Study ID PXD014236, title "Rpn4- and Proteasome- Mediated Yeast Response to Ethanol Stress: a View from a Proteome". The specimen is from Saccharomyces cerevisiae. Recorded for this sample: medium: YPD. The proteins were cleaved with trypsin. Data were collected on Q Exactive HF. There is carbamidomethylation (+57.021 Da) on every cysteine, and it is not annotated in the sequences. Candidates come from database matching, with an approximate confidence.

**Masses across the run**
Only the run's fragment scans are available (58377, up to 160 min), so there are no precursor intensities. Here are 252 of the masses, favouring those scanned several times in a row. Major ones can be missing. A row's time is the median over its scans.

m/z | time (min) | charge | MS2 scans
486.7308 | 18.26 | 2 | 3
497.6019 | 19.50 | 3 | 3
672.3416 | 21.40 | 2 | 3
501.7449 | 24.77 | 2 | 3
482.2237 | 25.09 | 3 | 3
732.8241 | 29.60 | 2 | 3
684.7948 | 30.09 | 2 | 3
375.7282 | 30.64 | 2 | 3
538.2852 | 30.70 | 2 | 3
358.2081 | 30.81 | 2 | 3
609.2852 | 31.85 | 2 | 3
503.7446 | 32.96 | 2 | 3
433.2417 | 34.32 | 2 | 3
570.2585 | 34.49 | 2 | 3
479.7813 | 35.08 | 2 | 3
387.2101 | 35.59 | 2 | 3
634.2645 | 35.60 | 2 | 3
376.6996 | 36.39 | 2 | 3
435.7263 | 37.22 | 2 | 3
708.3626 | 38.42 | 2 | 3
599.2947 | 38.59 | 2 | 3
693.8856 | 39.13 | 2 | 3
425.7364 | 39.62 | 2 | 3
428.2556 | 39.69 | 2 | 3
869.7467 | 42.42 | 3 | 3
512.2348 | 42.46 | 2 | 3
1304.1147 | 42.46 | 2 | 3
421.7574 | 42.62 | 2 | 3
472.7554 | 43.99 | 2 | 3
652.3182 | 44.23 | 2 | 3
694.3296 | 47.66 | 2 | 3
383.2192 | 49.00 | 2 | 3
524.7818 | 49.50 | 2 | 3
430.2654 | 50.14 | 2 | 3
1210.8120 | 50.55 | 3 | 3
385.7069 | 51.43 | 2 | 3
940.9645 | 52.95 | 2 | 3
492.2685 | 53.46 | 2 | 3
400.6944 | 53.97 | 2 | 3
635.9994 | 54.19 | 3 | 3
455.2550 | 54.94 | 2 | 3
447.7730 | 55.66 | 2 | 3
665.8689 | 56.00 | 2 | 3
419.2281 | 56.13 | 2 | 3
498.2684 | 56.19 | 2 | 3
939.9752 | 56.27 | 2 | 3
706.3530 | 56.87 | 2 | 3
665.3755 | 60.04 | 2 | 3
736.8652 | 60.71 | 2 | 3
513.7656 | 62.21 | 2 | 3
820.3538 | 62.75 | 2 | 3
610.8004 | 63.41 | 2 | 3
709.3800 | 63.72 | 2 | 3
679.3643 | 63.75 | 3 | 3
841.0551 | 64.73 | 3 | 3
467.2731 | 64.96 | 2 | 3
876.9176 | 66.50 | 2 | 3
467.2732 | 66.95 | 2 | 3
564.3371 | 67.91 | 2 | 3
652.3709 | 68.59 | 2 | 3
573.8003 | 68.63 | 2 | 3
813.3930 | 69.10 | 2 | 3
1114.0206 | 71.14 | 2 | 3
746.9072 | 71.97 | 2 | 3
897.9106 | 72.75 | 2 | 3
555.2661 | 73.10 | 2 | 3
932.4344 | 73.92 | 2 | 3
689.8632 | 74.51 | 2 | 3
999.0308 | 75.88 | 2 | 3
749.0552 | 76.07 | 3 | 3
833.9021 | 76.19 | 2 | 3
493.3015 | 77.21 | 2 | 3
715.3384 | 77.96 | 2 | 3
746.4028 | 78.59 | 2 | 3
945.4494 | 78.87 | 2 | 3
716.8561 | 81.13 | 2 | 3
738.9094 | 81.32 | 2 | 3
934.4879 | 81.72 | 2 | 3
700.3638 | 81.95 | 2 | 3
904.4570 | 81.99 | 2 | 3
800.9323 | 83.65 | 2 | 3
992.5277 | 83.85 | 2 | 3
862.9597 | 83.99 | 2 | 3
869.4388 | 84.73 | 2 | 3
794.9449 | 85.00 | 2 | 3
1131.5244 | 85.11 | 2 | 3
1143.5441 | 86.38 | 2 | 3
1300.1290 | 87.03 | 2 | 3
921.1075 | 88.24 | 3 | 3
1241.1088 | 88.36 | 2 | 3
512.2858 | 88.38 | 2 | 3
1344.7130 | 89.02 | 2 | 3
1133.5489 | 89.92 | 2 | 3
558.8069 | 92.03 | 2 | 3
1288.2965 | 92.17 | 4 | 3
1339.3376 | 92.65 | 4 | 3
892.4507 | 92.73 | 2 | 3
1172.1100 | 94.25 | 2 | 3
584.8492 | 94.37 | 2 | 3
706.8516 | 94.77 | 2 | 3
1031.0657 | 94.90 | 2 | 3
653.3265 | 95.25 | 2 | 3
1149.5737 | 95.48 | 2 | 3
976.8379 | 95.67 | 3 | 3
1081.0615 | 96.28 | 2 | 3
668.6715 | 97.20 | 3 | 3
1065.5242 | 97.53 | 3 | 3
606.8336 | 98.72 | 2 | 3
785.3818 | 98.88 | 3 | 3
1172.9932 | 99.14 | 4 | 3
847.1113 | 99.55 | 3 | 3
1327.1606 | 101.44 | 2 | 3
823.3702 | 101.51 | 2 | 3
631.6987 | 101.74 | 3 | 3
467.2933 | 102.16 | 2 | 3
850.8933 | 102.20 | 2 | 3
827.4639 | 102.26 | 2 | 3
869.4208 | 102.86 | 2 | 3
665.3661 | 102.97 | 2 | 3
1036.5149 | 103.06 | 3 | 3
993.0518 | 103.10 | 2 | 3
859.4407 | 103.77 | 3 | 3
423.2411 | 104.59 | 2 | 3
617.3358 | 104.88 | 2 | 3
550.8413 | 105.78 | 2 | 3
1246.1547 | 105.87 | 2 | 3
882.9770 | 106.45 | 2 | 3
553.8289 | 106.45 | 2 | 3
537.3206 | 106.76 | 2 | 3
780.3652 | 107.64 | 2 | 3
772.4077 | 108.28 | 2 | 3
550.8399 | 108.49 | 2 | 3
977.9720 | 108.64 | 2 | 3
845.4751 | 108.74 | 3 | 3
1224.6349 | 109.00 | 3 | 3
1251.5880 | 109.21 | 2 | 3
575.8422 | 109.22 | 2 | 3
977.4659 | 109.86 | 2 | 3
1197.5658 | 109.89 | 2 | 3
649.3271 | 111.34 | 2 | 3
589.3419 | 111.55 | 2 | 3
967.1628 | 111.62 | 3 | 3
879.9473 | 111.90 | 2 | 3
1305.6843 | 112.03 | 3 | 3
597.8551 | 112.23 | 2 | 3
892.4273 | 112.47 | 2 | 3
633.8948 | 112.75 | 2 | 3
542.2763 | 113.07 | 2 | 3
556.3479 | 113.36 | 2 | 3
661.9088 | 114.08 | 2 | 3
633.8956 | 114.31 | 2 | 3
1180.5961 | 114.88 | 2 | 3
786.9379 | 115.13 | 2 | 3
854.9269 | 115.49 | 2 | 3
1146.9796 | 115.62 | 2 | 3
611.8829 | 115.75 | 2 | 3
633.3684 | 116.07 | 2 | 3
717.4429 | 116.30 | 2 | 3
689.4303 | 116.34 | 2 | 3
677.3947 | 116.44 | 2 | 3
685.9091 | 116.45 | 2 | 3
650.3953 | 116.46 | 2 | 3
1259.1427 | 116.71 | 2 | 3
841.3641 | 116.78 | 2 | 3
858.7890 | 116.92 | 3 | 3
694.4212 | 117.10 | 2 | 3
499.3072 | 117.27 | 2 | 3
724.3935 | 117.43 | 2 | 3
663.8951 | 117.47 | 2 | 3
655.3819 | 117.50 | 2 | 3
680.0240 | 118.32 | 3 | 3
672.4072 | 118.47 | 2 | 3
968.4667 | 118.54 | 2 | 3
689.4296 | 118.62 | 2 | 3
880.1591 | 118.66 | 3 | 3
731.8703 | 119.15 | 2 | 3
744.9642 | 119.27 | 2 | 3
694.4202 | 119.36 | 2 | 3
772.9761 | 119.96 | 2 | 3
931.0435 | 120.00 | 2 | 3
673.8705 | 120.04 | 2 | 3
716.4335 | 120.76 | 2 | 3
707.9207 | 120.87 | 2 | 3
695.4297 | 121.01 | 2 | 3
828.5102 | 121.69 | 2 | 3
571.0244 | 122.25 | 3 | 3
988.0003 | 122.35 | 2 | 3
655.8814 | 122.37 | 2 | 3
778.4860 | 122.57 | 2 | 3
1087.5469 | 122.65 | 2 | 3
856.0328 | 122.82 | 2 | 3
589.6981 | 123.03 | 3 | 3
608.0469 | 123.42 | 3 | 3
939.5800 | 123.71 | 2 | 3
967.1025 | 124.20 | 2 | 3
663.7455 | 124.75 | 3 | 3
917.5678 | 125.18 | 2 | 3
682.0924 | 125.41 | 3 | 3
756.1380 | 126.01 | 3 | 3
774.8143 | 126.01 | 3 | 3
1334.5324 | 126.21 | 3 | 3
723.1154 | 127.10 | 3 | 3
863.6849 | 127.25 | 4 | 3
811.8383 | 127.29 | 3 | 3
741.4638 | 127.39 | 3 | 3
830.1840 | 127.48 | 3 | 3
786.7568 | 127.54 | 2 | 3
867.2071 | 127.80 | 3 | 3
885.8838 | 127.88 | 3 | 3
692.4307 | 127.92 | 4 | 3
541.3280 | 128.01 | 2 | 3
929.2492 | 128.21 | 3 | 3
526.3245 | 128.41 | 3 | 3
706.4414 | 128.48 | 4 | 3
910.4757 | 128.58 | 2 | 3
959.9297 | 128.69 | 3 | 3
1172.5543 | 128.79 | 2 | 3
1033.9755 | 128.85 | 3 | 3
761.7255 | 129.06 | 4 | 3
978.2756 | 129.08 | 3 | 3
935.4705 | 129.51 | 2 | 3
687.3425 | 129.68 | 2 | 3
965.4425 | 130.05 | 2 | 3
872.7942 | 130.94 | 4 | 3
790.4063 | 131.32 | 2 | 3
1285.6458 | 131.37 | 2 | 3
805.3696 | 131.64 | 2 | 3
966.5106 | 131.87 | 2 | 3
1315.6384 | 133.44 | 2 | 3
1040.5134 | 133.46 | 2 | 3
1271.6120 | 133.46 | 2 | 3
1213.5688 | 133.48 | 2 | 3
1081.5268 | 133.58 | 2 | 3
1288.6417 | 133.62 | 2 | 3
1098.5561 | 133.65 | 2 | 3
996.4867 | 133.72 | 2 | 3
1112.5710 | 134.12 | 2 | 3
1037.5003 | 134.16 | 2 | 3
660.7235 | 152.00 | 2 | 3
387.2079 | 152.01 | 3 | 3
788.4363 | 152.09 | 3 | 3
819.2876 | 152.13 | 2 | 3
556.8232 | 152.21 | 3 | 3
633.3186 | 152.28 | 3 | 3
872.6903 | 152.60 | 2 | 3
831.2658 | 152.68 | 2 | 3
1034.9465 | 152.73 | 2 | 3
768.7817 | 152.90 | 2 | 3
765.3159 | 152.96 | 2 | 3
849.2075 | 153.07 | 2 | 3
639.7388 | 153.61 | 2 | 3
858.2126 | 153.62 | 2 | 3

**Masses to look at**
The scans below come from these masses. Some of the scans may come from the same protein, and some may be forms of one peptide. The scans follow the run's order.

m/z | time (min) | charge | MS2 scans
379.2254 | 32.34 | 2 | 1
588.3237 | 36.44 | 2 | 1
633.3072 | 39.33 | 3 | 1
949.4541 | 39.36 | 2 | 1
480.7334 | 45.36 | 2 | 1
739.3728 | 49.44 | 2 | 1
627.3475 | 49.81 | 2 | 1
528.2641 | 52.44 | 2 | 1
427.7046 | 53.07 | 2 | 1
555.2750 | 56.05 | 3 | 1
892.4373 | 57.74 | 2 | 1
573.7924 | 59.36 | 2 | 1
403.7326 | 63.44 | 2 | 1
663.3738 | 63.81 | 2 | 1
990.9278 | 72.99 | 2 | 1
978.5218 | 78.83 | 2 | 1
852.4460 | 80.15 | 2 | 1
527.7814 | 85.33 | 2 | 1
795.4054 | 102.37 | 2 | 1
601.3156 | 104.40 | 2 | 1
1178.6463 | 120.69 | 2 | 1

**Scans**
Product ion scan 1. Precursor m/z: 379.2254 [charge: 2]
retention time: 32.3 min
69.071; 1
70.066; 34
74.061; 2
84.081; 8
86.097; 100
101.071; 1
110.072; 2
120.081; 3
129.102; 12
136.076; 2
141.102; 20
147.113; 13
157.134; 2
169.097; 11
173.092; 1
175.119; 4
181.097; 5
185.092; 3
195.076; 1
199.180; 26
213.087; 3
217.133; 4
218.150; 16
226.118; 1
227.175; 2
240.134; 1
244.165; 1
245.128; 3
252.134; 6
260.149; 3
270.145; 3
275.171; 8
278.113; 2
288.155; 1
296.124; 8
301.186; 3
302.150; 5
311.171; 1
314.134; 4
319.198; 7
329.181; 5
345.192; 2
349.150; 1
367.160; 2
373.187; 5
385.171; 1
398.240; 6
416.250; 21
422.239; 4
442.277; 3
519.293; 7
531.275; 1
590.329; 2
Fragment assignments: 70.066 = imm. P; 74.061 = imm. T; 84.081 = imm. K-NH3; 86.097 = imm. L/I; 129.102 = y1-H2O; 147.113 = y1; 173.092 = internal TA; 185.092 = internal DP-CO; 199.180 = a2; 213.087 = internal DP; 218.150 = y2; 227.175 = b2; 252.134 = internal PTA-H2O; 270.145 = internal PTA; 296.124 = internal DPT-H2O; 301.186 = y3-H2O; 314.134 = internal DPT; 319.198 = y3; 385.171 = internal DPTA; 398.240 = y4-H2O; 416.250 = y4; 531.275 = y5
Candidates, best first:
* LIDPTAK	0.98
Protein: Mannose-1-phosphate guanyltransferase (PSA1, P41940)

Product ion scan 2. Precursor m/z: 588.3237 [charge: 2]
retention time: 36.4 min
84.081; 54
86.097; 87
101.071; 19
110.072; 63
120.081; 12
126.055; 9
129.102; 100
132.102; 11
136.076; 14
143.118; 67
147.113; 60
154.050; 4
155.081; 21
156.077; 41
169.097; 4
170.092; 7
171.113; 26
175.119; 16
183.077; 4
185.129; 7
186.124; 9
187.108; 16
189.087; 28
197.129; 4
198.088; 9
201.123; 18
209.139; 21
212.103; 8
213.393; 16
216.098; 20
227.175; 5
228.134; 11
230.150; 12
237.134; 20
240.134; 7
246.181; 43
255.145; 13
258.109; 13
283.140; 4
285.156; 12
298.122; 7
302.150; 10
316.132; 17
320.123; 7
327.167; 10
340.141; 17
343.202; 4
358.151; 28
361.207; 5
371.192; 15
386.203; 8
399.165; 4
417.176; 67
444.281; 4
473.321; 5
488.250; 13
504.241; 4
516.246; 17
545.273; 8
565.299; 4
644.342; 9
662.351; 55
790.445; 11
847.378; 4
Fragment assignments: 84.081 = imm. K-NH3; 86.097 = imm. L/I; 120.081 = imm. F; 129.102 = y1-H2O; 143.118 = a2; 147.113 = y1; 171.113 = b2; 246.181 = y2; 285.156 = b3; 302.150 = internal PGF; 320.123 = internal GFD; 361.207 = y3; 386.203 = b4; 417.176 = internal PGFD; 516.246 = internal PGFDV; 565.299 = y5; 644.342 = y6-H2O; 662.351 = y6; 790.445 = y7
Candidates, best first:
* GLNTKPGFDVK	0.99
Protein: Fumarate hydratase, mitochondrial (FUM1, P08417)

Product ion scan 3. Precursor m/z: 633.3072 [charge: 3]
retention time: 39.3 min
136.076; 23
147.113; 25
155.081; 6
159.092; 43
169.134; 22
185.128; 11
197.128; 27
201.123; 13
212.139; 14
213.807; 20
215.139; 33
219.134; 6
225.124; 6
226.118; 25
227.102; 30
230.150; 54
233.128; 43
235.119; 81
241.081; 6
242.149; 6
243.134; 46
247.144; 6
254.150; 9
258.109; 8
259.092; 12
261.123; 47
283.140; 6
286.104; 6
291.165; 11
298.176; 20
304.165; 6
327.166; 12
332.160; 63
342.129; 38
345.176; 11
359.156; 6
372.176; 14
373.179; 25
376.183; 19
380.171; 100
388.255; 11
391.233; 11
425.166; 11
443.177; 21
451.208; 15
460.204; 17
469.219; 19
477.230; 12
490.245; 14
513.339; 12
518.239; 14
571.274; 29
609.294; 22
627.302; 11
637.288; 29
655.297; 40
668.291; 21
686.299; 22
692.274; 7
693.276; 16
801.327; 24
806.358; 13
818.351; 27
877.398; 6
Fragment assignments: 136.076 = imm. Y; 159.092 = imm. W; 235.119 = b2; 298.176 = internal PVT; 327.166 = internal DTK-H2O; 332.160 = internal PYA; 342.129 = internal PED; 345.176 = internal DTK; 359.156 = y3-NH3; 376.183 = y3; 380.171 = b3-H2O; 443.177 = internal PEDT; 451.208 = b4-H2O; 460.204 = y4-NH3; 469.219 = b4; 477.230 = y4; 518.239 = internal PYAW; 571.274 = internal PEDTK; 627.302 = precursor-H2O³⁺; 637.288 = b5-H2O; 655.297 = b5; 686.299 = internal PEDTKD; 801.327 = y7-NH3; 818.351 = y7
Candidates, best first:
* HPYAWPVTKPEDTKDN	0.90
Protein: Glucose-6-phosphate 1-dehydrogenase (ZWF1, P11412)

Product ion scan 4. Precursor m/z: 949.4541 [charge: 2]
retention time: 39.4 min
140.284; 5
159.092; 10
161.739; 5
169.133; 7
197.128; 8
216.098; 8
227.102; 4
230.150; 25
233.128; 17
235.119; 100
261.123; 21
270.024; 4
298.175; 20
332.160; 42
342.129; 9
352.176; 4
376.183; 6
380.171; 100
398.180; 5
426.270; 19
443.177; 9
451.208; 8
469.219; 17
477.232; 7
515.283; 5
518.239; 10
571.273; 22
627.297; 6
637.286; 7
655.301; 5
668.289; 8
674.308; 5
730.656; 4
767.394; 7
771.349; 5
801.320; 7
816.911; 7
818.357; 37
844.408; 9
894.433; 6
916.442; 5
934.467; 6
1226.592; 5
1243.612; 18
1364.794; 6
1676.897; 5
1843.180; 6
The same neutral mass as scan 3, in a different charge state and at about the same time. The peaks in common include scan 3's b2, b4, b5, y3, y4 and y7.
Fragment assignments: 159.092 = imm. W; 169.133 = internal PV-CO; 197.128 = internal PV; 227.102 = internal PE; 230.150 = internal TK; 233.128 = internal PY-CO; 235.119 = b2; 261.123 = internal PY; 298.175 = internal PVT; 332.160 = internal PYA; 342.129 = internal PED; 376.183 = y3; 380.171 = b3-H2O; 398.180 = b3; 426.270 = internal PVTK; 443.177 = internal PEDT; 451.208 = b4-H2O; 469.219 = b4; 477.232 = y4; 518.239 = internal PYAW; 571.273 = internal PEDTK; 637.286 = b5-H2O; 655.301 = b5; 801.320 = y7-NH3; 816.911 = b14-H2O²⁺; 818.357 = y7; 934.467 = b8-H2O; 1226.592 = y11-NH3; 1243.612 = y11
Candidates, best first:
* HPYAWPVTKPEDTKDN	0.90
Protein: Glucose-6-phosphate 1-dehydrogenase (ZWF1, P11412)

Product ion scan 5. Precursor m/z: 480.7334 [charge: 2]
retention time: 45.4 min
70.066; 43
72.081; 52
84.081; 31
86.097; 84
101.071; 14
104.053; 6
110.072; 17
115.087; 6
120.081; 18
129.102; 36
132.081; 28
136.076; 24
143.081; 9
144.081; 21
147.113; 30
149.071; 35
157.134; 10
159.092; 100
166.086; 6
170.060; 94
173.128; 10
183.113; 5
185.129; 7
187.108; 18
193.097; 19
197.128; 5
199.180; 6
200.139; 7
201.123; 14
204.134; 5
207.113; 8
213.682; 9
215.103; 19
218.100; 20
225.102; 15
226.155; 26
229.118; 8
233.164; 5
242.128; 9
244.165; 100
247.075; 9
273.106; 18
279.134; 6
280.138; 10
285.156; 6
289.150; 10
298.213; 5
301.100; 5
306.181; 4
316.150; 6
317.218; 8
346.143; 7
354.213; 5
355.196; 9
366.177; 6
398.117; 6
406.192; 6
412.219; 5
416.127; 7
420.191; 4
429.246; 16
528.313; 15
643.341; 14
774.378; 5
Fragment assignments: 70.066 = imm. P; 72.081 = imm. V; 84.081 = imm. K-NH3; 101.071 = imm. Q; 104.053 = imm. M; 129.102 = y1-H2O; 147.113 = y1; 159.092 = imm. W; 226.155 = y2-H2O; 244.165 = y2; 285.156 = internal VGQ; 346.143 = internal MDV; 354.213 = y3-H2O; 355.196 = y3-NH3; 412.219 = y4-NH3; 429.246 = y4; 528.313 = y5; 643.341 = y6; 774.378 = y7
Candidates, best first:
* WMDVGQPK	0.99
Protein: Mannose-1-phosphate guanyltransferase (PSA1, P41940)

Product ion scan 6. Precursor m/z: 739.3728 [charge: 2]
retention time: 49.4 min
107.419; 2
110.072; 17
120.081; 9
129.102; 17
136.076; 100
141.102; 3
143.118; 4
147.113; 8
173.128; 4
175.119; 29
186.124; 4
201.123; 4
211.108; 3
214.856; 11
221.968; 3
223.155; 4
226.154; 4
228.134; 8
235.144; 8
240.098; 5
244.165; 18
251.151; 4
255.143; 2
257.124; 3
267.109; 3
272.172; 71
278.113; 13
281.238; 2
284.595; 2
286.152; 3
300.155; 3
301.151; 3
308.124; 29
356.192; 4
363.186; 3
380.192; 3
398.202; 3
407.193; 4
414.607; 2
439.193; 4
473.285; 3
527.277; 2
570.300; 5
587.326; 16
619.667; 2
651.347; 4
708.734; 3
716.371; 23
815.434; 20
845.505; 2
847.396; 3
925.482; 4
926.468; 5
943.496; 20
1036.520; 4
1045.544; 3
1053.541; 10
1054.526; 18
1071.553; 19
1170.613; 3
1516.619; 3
Fragment assignments: 136.076 = imm. Y; 175.119 = y1; 228.134 = internal VQ; 257.124 = internal QQ; 286.152 = y2-NH3; 308.124 = b3; 356.192 = internal VQQ; 407.193 = b4; 473.285 = y4; 527.277 = y9-H2O²⁺; 570.300 = y5-NH3; 587.326 = y5; 716.371 = y6; 815.434 = y7; 925.482 = y8-H2O; 926.468 = y8-NH3; 943.496 = y8; 1053.541 = y9-H2O; 1054.526 = y9-NH3; 1071.553 = y9; 1170.613 = y10
Candidates, best first:
* SGYVQQVENGIQR	0.99
Protein: Fumarate hydratase, mitochondrial (FUM1, P08417)

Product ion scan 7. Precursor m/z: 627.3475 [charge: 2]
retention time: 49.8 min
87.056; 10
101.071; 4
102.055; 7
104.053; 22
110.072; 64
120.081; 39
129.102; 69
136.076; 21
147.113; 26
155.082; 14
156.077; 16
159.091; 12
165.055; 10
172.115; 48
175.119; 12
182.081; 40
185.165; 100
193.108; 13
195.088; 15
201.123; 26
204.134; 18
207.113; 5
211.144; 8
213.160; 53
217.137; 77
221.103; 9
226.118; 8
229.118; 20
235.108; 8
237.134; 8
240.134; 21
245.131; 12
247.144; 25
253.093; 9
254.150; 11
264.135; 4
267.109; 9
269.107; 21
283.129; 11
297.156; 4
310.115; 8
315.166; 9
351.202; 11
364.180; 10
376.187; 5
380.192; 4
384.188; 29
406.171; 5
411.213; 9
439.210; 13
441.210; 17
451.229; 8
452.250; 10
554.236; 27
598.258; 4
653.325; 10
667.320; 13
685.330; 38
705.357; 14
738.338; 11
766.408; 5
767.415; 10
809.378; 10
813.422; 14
Fragment assignments: 102.055 = imm. E; 110.072 = imm. H; 120.081 = imm. F; 185.165 = a2; 213.160 = b2; 229.118 = y2-H2O; 310.115 = internal GHD; 384.188 = y3; 439.210 = internal PFGH; 441.210 = y4; 554.236 = internal PFGHD; 667.320 = y6-H2O; 685.330 = y6; 813.422 = y7
Candidates, best first:
* VIVEKPFGHDL	0.99
Protein: Glucose-6-phosphate 1-dehydrogenase (ZWF1, P11412)

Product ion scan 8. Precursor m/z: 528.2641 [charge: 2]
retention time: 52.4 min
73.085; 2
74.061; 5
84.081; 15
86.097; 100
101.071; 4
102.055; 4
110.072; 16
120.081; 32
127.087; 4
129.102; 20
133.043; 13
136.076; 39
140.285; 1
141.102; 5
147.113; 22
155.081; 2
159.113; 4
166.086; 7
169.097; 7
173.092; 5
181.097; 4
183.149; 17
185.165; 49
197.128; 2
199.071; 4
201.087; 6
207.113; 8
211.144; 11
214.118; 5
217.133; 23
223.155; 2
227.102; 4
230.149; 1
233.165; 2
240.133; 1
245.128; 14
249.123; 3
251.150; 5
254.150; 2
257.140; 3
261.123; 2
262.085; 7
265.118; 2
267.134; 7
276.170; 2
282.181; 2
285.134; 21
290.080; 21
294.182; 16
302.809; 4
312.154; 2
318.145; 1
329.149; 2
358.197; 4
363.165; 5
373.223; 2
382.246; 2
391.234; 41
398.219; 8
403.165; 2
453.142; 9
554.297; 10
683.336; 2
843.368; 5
Fragment assignments: 84.081 = imm. K-NH3; 86.097 = imm. L/I; 102.055 = imm. E; 120.081 = imm. F; 129.102 = y1-H2O; 133.043 = imm. C(cam); 136.076 = imm. Y; 147.113 = y1; 185.165 = a2; 217.133 = internal PF-CO; 245.128 = internal PF; 261.123 = internal YP; 262.085 = internal CE-CO; 276.170 = y2-H2O; 290.080 = internal CE; 294.182 = y2; 373.223 = y3-H2O; 391.234 = y3; 403.165 = internal ICE; 453.142 = internal CEY; 554.297 = y4; 683.336 = y5; 843.368 = y6
Candidates, best first:
* VICEYPFK	0.99
Protein: Mannose-1-phosphate guanyltransferase (PSA1, P41940)

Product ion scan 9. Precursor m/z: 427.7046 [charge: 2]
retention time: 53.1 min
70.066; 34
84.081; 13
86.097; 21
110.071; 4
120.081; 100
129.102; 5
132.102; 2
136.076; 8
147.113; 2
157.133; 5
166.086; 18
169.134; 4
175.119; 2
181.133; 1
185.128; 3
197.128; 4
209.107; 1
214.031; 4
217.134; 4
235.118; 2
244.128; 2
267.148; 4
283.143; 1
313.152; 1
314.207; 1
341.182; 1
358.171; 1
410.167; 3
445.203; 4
Fragment assignments: 70.066 = imm. P; 84.081 = imm. K-NH3; 120.081 = imm. F; 166.086 = y1; 244.128 = b2; 313.152 = y2; 358.171 = b3; 445.203 = b4
Candidates, best first:
* KDNSPFF	0.80
Protein: Mannose-1-phosphate guanyltransferase (PSA1, P41940), if the peptide is right

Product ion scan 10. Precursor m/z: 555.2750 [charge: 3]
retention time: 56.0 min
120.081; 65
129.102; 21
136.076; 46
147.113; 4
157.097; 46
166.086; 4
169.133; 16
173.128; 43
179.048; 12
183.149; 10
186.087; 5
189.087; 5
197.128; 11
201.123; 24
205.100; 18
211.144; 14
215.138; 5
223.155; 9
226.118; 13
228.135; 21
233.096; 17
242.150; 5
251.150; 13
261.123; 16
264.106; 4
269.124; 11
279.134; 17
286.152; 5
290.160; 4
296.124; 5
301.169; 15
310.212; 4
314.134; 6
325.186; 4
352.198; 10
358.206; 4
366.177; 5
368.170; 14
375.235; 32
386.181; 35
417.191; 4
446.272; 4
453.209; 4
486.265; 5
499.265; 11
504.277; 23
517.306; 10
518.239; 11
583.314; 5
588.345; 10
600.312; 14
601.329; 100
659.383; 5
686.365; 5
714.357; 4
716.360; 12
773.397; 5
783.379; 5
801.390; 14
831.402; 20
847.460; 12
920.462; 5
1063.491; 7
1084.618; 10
Fragment assignments: 120.081 = imm. F; 205.100 = a2; 233.096 = b2; 296.124 = internal PES-H2O; 301.169 = y5²⁺; 314.134 = internal PES; 358.206 = y3-NH3; 375.235 = y3; 417.191 = internal MER; 486.265 = y4-H2O; 504.277 = y4; 518.239 = b4; 583.314 = y5-H2O; 601.329 = y5; 686.365 = a6; 714.357 = b6; 716.360 = y6; 773.397 = a7; 783.379 = b7-H2O; 801.390 = b7; 1063.491 = b9
Candidates, best first:
* TMERPVSFDPESIR	0.99
Protein: Glucose-6-phosphate 1-dehydrogenase (ZWF1, P11412)

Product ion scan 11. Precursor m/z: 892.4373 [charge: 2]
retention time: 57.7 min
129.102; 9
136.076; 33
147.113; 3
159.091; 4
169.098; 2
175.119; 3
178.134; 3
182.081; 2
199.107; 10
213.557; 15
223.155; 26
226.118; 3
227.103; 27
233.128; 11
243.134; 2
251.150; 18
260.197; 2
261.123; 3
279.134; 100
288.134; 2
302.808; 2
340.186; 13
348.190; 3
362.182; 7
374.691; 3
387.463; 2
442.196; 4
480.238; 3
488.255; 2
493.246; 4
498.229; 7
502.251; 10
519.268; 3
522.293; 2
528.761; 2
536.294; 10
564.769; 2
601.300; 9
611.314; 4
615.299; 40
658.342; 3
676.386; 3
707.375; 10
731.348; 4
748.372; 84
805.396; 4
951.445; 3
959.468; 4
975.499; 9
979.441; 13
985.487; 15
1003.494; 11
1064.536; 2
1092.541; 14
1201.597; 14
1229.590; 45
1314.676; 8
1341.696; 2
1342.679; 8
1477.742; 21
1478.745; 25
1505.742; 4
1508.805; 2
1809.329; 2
Fragment assignments: 136.076 = imm. Y; 182.081 = y1; 199.107 = internal PT; 223.155 = a2; 227.103 = internal PE; 243.134 = internal IE; 251.150 = b2; 261.123 = y2-H2O; 279.134 = y2; 340.186 = internal PEI; 362.182 = b3-H2O; 442.196 = y3; 493.246 = b9-H2O²⁺; 498.229 = internal ERPD; 502.251 = b9²⁺; 519.268 = b4-NH3; 536.294 = b4; 615.299 = b11²⁺; 731.348 = b6-NH3; 748.372 = b6; 805.396 = b7; 975.499 = a9; 985.487 = b9-H2O; 1003.494 = b9; 1201.597 = a11; 1229.590 = b11; 1314.676 = a12; 1342.679 = b12; 1477.742 = a13; 1478.745 = a13 13C; 1505.742 = b13
Candidates, best first:
* HIERPDGPTPEIYPY	0.99
Protein: Glucose-6-phosphate 1-dehydrogenase (ZWF1, P11412)

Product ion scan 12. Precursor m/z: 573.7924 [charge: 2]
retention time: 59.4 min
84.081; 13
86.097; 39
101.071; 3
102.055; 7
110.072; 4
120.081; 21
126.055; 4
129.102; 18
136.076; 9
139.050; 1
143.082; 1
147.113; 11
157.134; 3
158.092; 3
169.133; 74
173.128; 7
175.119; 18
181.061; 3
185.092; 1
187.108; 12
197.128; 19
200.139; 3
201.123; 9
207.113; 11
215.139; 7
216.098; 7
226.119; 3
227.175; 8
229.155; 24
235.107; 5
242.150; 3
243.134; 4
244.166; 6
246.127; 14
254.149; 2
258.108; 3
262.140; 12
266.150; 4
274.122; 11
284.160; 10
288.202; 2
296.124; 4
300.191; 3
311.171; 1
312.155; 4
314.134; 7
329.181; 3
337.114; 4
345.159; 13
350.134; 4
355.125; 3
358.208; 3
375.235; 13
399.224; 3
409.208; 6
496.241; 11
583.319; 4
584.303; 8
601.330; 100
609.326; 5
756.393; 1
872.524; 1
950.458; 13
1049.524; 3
Relative to scan 10, the neutral mass is about 517.23 Da lighter. The peaks in common include scan 10's y3 and y5. Shifted by that mass: that scan's b6 to 197.128 (b2 here), b7 to 284.160 (b3 here).
Fragment assignments: 86.097 = imm. L/I; 102.055 = imm. E; 120.081 = imm. F; 158.092 = y1-NH3; 169.133 = a2; 173.128 = internal SI-CO; 175.119 = y1; 187.108 = internal VS; 197.128 = b2; 201.123 = internal SI; 207.113 = internal SF-CO; 235.107 = internal SF; 266.150 = b3-H2O; 284.160 = b3; 288.202 = y2; 296.124 = internal PES-H2O; 314.134 = internal PES; 350.134 = internal SFD; 358.208 = y3-NH3; 375.235 = y3; 583.319 = y5-H2O; 584.303 = y5-NH3; 601.330 = y5; 950.458 = y8; 1049.524 = y9
Candidates, best first:
* PVSFDPESIR	0.99
Protein: Glucose-6-phosphate 1-dehydrogenase (ZWF1, P11412)

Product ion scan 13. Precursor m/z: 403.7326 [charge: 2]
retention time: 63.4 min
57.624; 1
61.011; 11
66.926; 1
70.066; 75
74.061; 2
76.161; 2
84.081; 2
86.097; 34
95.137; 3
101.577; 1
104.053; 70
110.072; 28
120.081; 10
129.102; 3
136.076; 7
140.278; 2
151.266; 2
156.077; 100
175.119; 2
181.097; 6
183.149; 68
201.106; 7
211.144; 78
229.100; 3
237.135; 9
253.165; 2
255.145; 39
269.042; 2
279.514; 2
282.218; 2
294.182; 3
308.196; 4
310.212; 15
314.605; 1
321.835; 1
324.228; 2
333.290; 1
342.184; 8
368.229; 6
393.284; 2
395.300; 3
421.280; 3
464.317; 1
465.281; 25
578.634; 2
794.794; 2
Fragment assignments: 70.066 = imm. P; 86.097 = imm. L/I; 104.053 = imm. M; 110.072 = imm. H; 156.077 = y1; 183.149 = internal PL-CO; 201.106 = a2; 211.144 = internal PL; 229.100 = b2; 237.135 = y2-H2O; 255.145 = y2; 308.196 = internal PLP; 310.212 = internal PLV; 324.228 = internal LPL; 342.184 = b3; 368.229 = y3; 421.280 = internal PLPL; 465.281 = y4
Candidates, best first:
* MPLPLVH	0.95
Protein: Fumarate hydratase, mitochondrial (FUM1, P08417)

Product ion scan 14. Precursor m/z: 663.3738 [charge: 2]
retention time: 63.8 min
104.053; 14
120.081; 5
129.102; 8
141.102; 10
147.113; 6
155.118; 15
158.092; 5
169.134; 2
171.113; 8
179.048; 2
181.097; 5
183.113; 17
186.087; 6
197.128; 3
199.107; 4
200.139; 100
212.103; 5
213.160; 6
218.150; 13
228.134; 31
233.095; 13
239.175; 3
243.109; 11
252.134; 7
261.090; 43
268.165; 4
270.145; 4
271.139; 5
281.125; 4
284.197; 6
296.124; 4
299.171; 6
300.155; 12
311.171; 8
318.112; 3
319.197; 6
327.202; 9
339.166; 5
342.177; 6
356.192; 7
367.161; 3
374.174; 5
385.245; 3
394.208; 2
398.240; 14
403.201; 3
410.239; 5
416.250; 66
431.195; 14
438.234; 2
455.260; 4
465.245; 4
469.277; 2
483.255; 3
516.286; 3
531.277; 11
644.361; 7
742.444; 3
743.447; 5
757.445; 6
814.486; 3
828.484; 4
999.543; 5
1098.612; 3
Against scan 1, this peptide measures about 568.30 Da heavier. Shared peaks include scan 1's y1, y2, y3, y4 and y5.
Fragment assignments: 129.102 = y1-H2O; 147.113 = y1; 158.092 = internal NA-CO; 171.113 = internal PT-CO; 181.097 = internal PT-H2O; 186.087 = internal NA; 199.107 = internal PT; 200.139 = a2; 213.160 = internal IV; 218.150 = y2; 228.134 = b2; 243.109 = internal GNA; 252.134 = internal PTA-H2O; 270.145 = internal PTA; 271.139 = internal VGN; 299.171 = internal NAL; 319.197 = y3; 327.202 = b3; 342.177 = internal VGNA; 356.192 = internal GNAL; 398.240 = y4-H2O; 416.250 = y4; 531.277 = y5; 644.361 = y6; 757.445 = y7; 828.484 = y8; 999.543 = y10; 1098.612 = y11
Candidates, best first:
* NIVGNALIDPTAK	0.99
Protein: Mannose-1-phosphate guanyltransferase (PSA1, P41940)

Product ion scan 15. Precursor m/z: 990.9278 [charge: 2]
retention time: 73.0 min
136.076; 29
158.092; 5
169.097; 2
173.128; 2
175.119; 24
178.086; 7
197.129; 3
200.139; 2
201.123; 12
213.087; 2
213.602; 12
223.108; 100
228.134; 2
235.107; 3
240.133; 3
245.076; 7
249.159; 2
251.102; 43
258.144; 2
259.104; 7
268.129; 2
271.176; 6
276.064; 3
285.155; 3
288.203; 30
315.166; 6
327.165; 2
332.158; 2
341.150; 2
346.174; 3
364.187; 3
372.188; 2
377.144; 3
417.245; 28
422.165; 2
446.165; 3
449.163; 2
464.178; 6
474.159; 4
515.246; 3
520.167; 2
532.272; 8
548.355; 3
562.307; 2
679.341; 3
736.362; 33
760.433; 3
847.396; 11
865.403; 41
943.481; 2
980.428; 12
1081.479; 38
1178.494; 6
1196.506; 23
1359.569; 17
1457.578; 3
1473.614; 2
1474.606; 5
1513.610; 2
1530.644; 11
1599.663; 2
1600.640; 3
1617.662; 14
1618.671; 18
Fragment assignments: 136.076 = imm. Y; 158.092 = y1-NH3; 173.128 = internal IS-CO; 175.119 = y1; 201.123 = internal IS; 223.108 = a2; 240.133 = internal ISG-H2O; 245.076 = internal DE; 251.102 = b2; 258.144 = internal ISG; 259.104 = internal SGN; 271.176 = y2-NH3; 288.203 = y2; 346.174 = b3-H2O; 364.187 = b3; 372.188 = internal ISGN; 417.245 = y3; 422.165 = internal SGNY; 449.163 = internal DEGF; 515.246 = y4-NH3; 532.272 = y4; 679.341 = y5; 736.362 = y6; 847.396 = y7-H2O; 865.403 = y7; 980.428 = y8; 1081.479 = y9; 1178.494 = y10-H2O; 1196.506 = y10; 1359.569 = y11; 1473.614 = y12; 1513.610 = y13-NH3; 1530.644 = y13; 1599.663 = y14-H2O; 1600.640 = y14-NH3; 1617.662 = y14; 1618.671 = y14 13C
Candidates, best first:
* SYISGNYDTDEGFDELR	0.99
Protein: Glucose-6-phosphate 1-dehydrogenase (ZWF1, P11412)

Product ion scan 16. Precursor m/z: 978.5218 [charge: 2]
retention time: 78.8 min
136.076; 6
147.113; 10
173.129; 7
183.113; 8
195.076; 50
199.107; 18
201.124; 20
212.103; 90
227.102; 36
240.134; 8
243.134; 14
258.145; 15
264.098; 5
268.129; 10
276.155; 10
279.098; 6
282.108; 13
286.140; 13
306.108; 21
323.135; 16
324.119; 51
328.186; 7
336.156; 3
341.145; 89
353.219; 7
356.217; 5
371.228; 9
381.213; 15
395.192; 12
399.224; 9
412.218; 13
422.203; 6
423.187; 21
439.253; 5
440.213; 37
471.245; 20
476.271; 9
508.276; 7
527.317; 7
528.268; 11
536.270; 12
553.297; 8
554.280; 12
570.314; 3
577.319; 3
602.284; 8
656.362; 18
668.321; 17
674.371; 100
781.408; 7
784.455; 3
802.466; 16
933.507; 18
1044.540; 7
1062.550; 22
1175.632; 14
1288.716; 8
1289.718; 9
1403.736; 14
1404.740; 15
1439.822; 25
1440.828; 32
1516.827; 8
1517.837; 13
Fragment assignments: 147.113 = y1; 173.129 = internal SI-CO; 183.113 = internal SI-H2O; 195.076 = b2-NH3; 199.107 = internal PT; 201.124 = internal SI; 212.103 = b2; 227.102 = internal PE; 243.134 = internal IE; 258.145 = y2-H2O; 268.129 = internal PTS-H2O; 276.155 = y2; 286.140 = internal PTS; 323.135 = b3-H2O; 324.119 = b3-NH3; 328.186 = internal VID; 341.145 = b3; 356.217 = internal LIE; 371.228 = y3-H2O; 399.224 = internal PTSI; 412.218 = a4; 422.203 = b4-H2O; 423.187 = b4-NH3; 439.253 = internal PEVI; 440.213 = b4; 471.245 = internal DLIE; 476.271 = y4; 528.268 = internal PTSIE; 536.270 = b5-NH3; 553.297 = b5; 554.280 = internal PEVID; 577.319 = y5; 656.362 = y6-H2O; 668.321 = b6; 674.371 = y6; 781.408 = b7; 784.455 = y7-H2O; 802.466 = y7; 933.507 = y8; 1044.540 = y9-H2O; 1062.550 = y9; 1175.632 = y10; 1288.716 = y11; 1289.718 = y11 13C; 1403.736 = y12; 1404.740 = y12 13C; 1516.827 = y13; 1517.837 = y13 13C
Candidates, best first:
* NPEVIDLIEMKPTSIEK	0.99
Protein: Mannose-1-phosphate guanyltransferase (PSA1, P41940)

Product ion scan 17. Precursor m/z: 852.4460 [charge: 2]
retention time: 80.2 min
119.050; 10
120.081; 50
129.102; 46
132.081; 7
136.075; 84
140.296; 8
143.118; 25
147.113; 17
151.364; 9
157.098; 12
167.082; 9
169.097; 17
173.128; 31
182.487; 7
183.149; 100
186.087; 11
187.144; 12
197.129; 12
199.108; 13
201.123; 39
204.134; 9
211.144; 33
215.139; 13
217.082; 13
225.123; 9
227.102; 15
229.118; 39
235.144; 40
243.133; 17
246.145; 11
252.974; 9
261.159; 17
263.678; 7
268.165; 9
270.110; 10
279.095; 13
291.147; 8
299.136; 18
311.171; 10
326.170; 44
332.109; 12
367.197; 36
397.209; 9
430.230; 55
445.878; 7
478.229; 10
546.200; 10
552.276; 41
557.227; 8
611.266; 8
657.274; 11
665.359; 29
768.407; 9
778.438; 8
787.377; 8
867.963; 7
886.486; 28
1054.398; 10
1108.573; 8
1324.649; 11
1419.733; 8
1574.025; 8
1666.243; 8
Fragment assignments: 129.102 = y1-H2O; 136.075 = imm. Y; 143.118 = a2; 147.113 = y1; 204.134 = y2; 268.165 = b3; 326.170 = internal PID; 332.109 = internal DTD; 367.197 = y3; 397.209 = internal APID; 478.229 = y4-NH3; 552.276 = y5; 657.274 = internal PIDTDD; 665.359 = y6; 778.438 = y7
Candidates, best first:
* VAPIDTDDVLLGQYGK	0.90
Protein: Glucose-6-phosphate 1-dehydrogenase (ZWF1, P11412)

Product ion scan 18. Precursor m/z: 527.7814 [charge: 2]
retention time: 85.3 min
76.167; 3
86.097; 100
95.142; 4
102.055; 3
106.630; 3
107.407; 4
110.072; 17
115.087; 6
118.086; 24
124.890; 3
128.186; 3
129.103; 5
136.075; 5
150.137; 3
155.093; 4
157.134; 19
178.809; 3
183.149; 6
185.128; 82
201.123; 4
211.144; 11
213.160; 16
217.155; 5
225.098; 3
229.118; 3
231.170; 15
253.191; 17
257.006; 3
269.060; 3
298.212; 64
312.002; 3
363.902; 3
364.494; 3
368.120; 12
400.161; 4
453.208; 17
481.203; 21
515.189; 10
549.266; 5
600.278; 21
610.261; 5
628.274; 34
Fragment assignments: 86.097 = imm. L/I; 110.072 = imm. H; 118.086 = y1; 201.123 = a2; 217.155 = y2; 229.118 = b2; 368.120 = internal DDH; 400.161 = internal DHF; 453.208 = a4; 481.203 = b4; 515.189 = internal DDHF; 600.278 = a5; 610.261 = b5-H2O; 628.274 = b5
Candidates, best first:
* LDDHFPLVV	0.98
Protein: Fumarate hydratase, mitochondrial (FUM1, P08417)

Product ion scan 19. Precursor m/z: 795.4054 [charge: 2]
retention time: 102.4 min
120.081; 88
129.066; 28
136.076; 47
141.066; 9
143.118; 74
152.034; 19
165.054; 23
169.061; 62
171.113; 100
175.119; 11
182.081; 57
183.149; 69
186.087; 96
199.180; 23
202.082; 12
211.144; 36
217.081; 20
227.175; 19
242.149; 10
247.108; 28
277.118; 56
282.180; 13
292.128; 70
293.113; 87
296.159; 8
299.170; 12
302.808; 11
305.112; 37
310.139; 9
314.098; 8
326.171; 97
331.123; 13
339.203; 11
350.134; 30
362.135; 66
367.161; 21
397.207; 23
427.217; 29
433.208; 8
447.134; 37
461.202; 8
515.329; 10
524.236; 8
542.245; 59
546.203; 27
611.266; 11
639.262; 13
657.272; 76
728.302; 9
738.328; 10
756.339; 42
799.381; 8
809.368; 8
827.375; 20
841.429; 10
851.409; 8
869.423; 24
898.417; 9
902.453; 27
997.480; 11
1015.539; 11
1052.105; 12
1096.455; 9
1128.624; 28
Fragment assignments: 136.076 = imm. Y; 143.118 = a2; 171.113 = b2; 182.081 = y1; 242.149 = b3; 282.180 = internal API; 292.128 = y2-H2O; 293.113 = y2-NH3; 299.170 = internal LGQ; 310.139 = y2; 326.171 = internal PID; 339.203 = b4; 350.134 = y3-NH3; 367.161 = y3; 397.207 = internal APID; 427.217 = internal PIDT; 447.134 = internal DTDD; 542.245 = internal PIDTD; 657.272 = internal PIDTDD; 898.417 = b9; 997.480 = b10
Candidates, best first:
* AVAPIDTDDVLLGQY	0.99
Protein: Glucose-6-phosphate 1-dehydrogenase (ZWF1, P11412)

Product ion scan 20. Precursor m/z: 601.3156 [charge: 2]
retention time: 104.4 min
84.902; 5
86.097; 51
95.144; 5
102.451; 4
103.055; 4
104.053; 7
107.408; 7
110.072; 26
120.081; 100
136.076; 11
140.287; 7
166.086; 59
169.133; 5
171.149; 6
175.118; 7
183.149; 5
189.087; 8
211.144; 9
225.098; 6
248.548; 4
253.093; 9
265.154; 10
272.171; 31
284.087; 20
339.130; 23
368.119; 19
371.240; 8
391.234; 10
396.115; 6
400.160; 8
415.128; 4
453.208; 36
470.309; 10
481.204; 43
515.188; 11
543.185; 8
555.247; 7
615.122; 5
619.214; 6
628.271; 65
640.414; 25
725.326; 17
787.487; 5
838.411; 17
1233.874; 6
Relative to scan 18, the neutral mass is about 147.07 Da heavier. Recurring here: scan 18's b4 and b5. Moved by the same mass: scan 18's y1 to 265.154 (y2 here).
Fragment assignments: 86.097 = imm. L/I; 110.072 = imm. H; 120.081 = imm. F; 166.086 = y1; 183.149 = internal PL-CO; 211.144 = internal PL; 225.098 = internal DH-CO; 253.093 = internal DH; 265.154 = y2; 368.119 = internal DDH; 400.160 = internal DHF; 453.208 = a4; 481.204 = b4; 515.188 = internal DDHF; 628.271 = b5; 725.326 = b6; 838.411 = b7
Candidates, best first:
* LDDHFPLVVF	0.99
Protein: Fumarate hydratase, mitochondrial (FUM1, P08417)

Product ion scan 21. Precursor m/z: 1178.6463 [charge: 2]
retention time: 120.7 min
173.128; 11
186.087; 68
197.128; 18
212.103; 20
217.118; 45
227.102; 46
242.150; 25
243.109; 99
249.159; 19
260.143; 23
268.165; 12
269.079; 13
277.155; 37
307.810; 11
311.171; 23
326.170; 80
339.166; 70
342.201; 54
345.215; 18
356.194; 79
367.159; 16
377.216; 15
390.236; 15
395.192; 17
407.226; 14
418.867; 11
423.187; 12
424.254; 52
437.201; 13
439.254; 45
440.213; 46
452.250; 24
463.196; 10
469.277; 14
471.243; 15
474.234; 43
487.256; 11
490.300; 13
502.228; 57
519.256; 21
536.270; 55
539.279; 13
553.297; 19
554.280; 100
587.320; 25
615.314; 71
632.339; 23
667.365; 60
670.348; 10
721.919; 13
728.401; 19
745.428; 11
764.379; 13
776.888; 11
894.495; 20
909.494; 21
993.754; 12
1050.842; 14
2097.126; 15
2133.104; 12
Fragment assignments: 217.118 = y2; 242.150 = internal AGL; 243.109 = internal NAG; 326.170 = internal PEV; 339.166 = b4-NH3; 342.201 = internal EVI; 345.215 = y3; 356.194 = b4; 390.236 = internal LYI; 439.254 = internal PEVI; 440.213 = internal NPEV; 452.250 = b5-NH3; 469.277 = b5; 471.243 = internal DLIE; 487.256 = internal LIEM; 554.280 = internal PEVID; 615.314 = b6-NH3; 632.339 = b6; 667.365 = internal PEVIDL; 728.401 = b7-NH3; 745.428 = b7
Candidates, best first:
* INAGLYILNPEVIDLIEMKPT	0.90
Protein: Mannose-1-phosphate guanyltransferase (PSA1, P41940)

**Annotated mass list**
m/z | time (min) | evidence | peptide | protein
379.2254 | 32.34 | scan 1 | LIDPTAK | PSA1
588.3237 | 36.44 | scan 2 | GLNTKPGFDVK | FUM1
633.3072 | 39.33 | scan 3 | HPYAWPVTKPEDTKDN | ZWF1
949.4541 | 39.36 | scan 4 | HPYAWPVTKPEDTKDN | ZWF1
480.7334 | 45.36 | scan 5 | WMDVGQPK | PSA1
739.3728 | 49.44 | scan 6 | SGYVQQVENGIQR | FUM1
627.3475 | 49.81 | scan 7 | VIVEKPFGHDL | ZWF1
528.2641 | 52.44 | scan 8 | VICEYPFK | PSA1
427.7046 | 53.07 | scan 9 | KDNSPFF (uncertain) | PSA1, if the peptide is right
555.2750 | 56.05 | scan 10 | TMERPVSFDPESIR | ZWF1
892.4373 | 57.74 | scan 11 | HIERPDGPTPEIYPY | ZWF1
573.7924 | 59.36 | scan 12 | PVSFDPESIR | ZWF1
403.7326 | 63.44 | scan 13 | MPLPLVH | FUM1
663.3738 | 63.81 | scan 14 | NIVGNALIDPTAK | PSA1
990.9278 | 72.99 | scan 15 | SYISGNYDTDEGFDELR | ZWF1
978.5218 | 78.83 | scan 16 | NPEVIDLIEMKPTSIEK | PSA1
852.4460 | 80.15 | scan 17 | VAPIDTDDVLLGQYGK | ZWF1
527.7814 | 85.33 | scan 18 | LDDHFPLVV | FUM1
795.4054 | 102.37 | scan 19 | AVAPIDTDDVLLGQY | ZWF1
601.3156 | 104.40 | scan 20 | LDDHFPLVVF | FUM1
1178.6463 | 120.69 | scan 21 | INAGLYILNPEVIDLIEMKPT | PSA1

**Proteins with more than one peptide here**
- Scans 1, 5, 8, 14, 16 and 21: 6 peptides of Mannose-1-phosphate guanyltransferase (PSA1, P41940). These scans cover residues 111-118, 172-196, 217-224 and 250-262 of its 361 residues. Scan 9 may belong here too.
- Scans 2, 6, 13, 18 and 20: 5 peptides of Fumarate hydratase, mitochondrial (FUM1, P08417). These scans cover residues 66-72, 111-120, 227-239 and 260-270 of its 488 residues.
- Scans 3, 4, 7, 10, 11, 12, 15, 17 and 19: 8 peptides of Glucose-6-phosphate 1-dehydrogenase (ZWF1, P11412). These scans cover residues 89-105, 153-163, 258-271, 280-296, 453-467 and 490-505 of its 505 residues.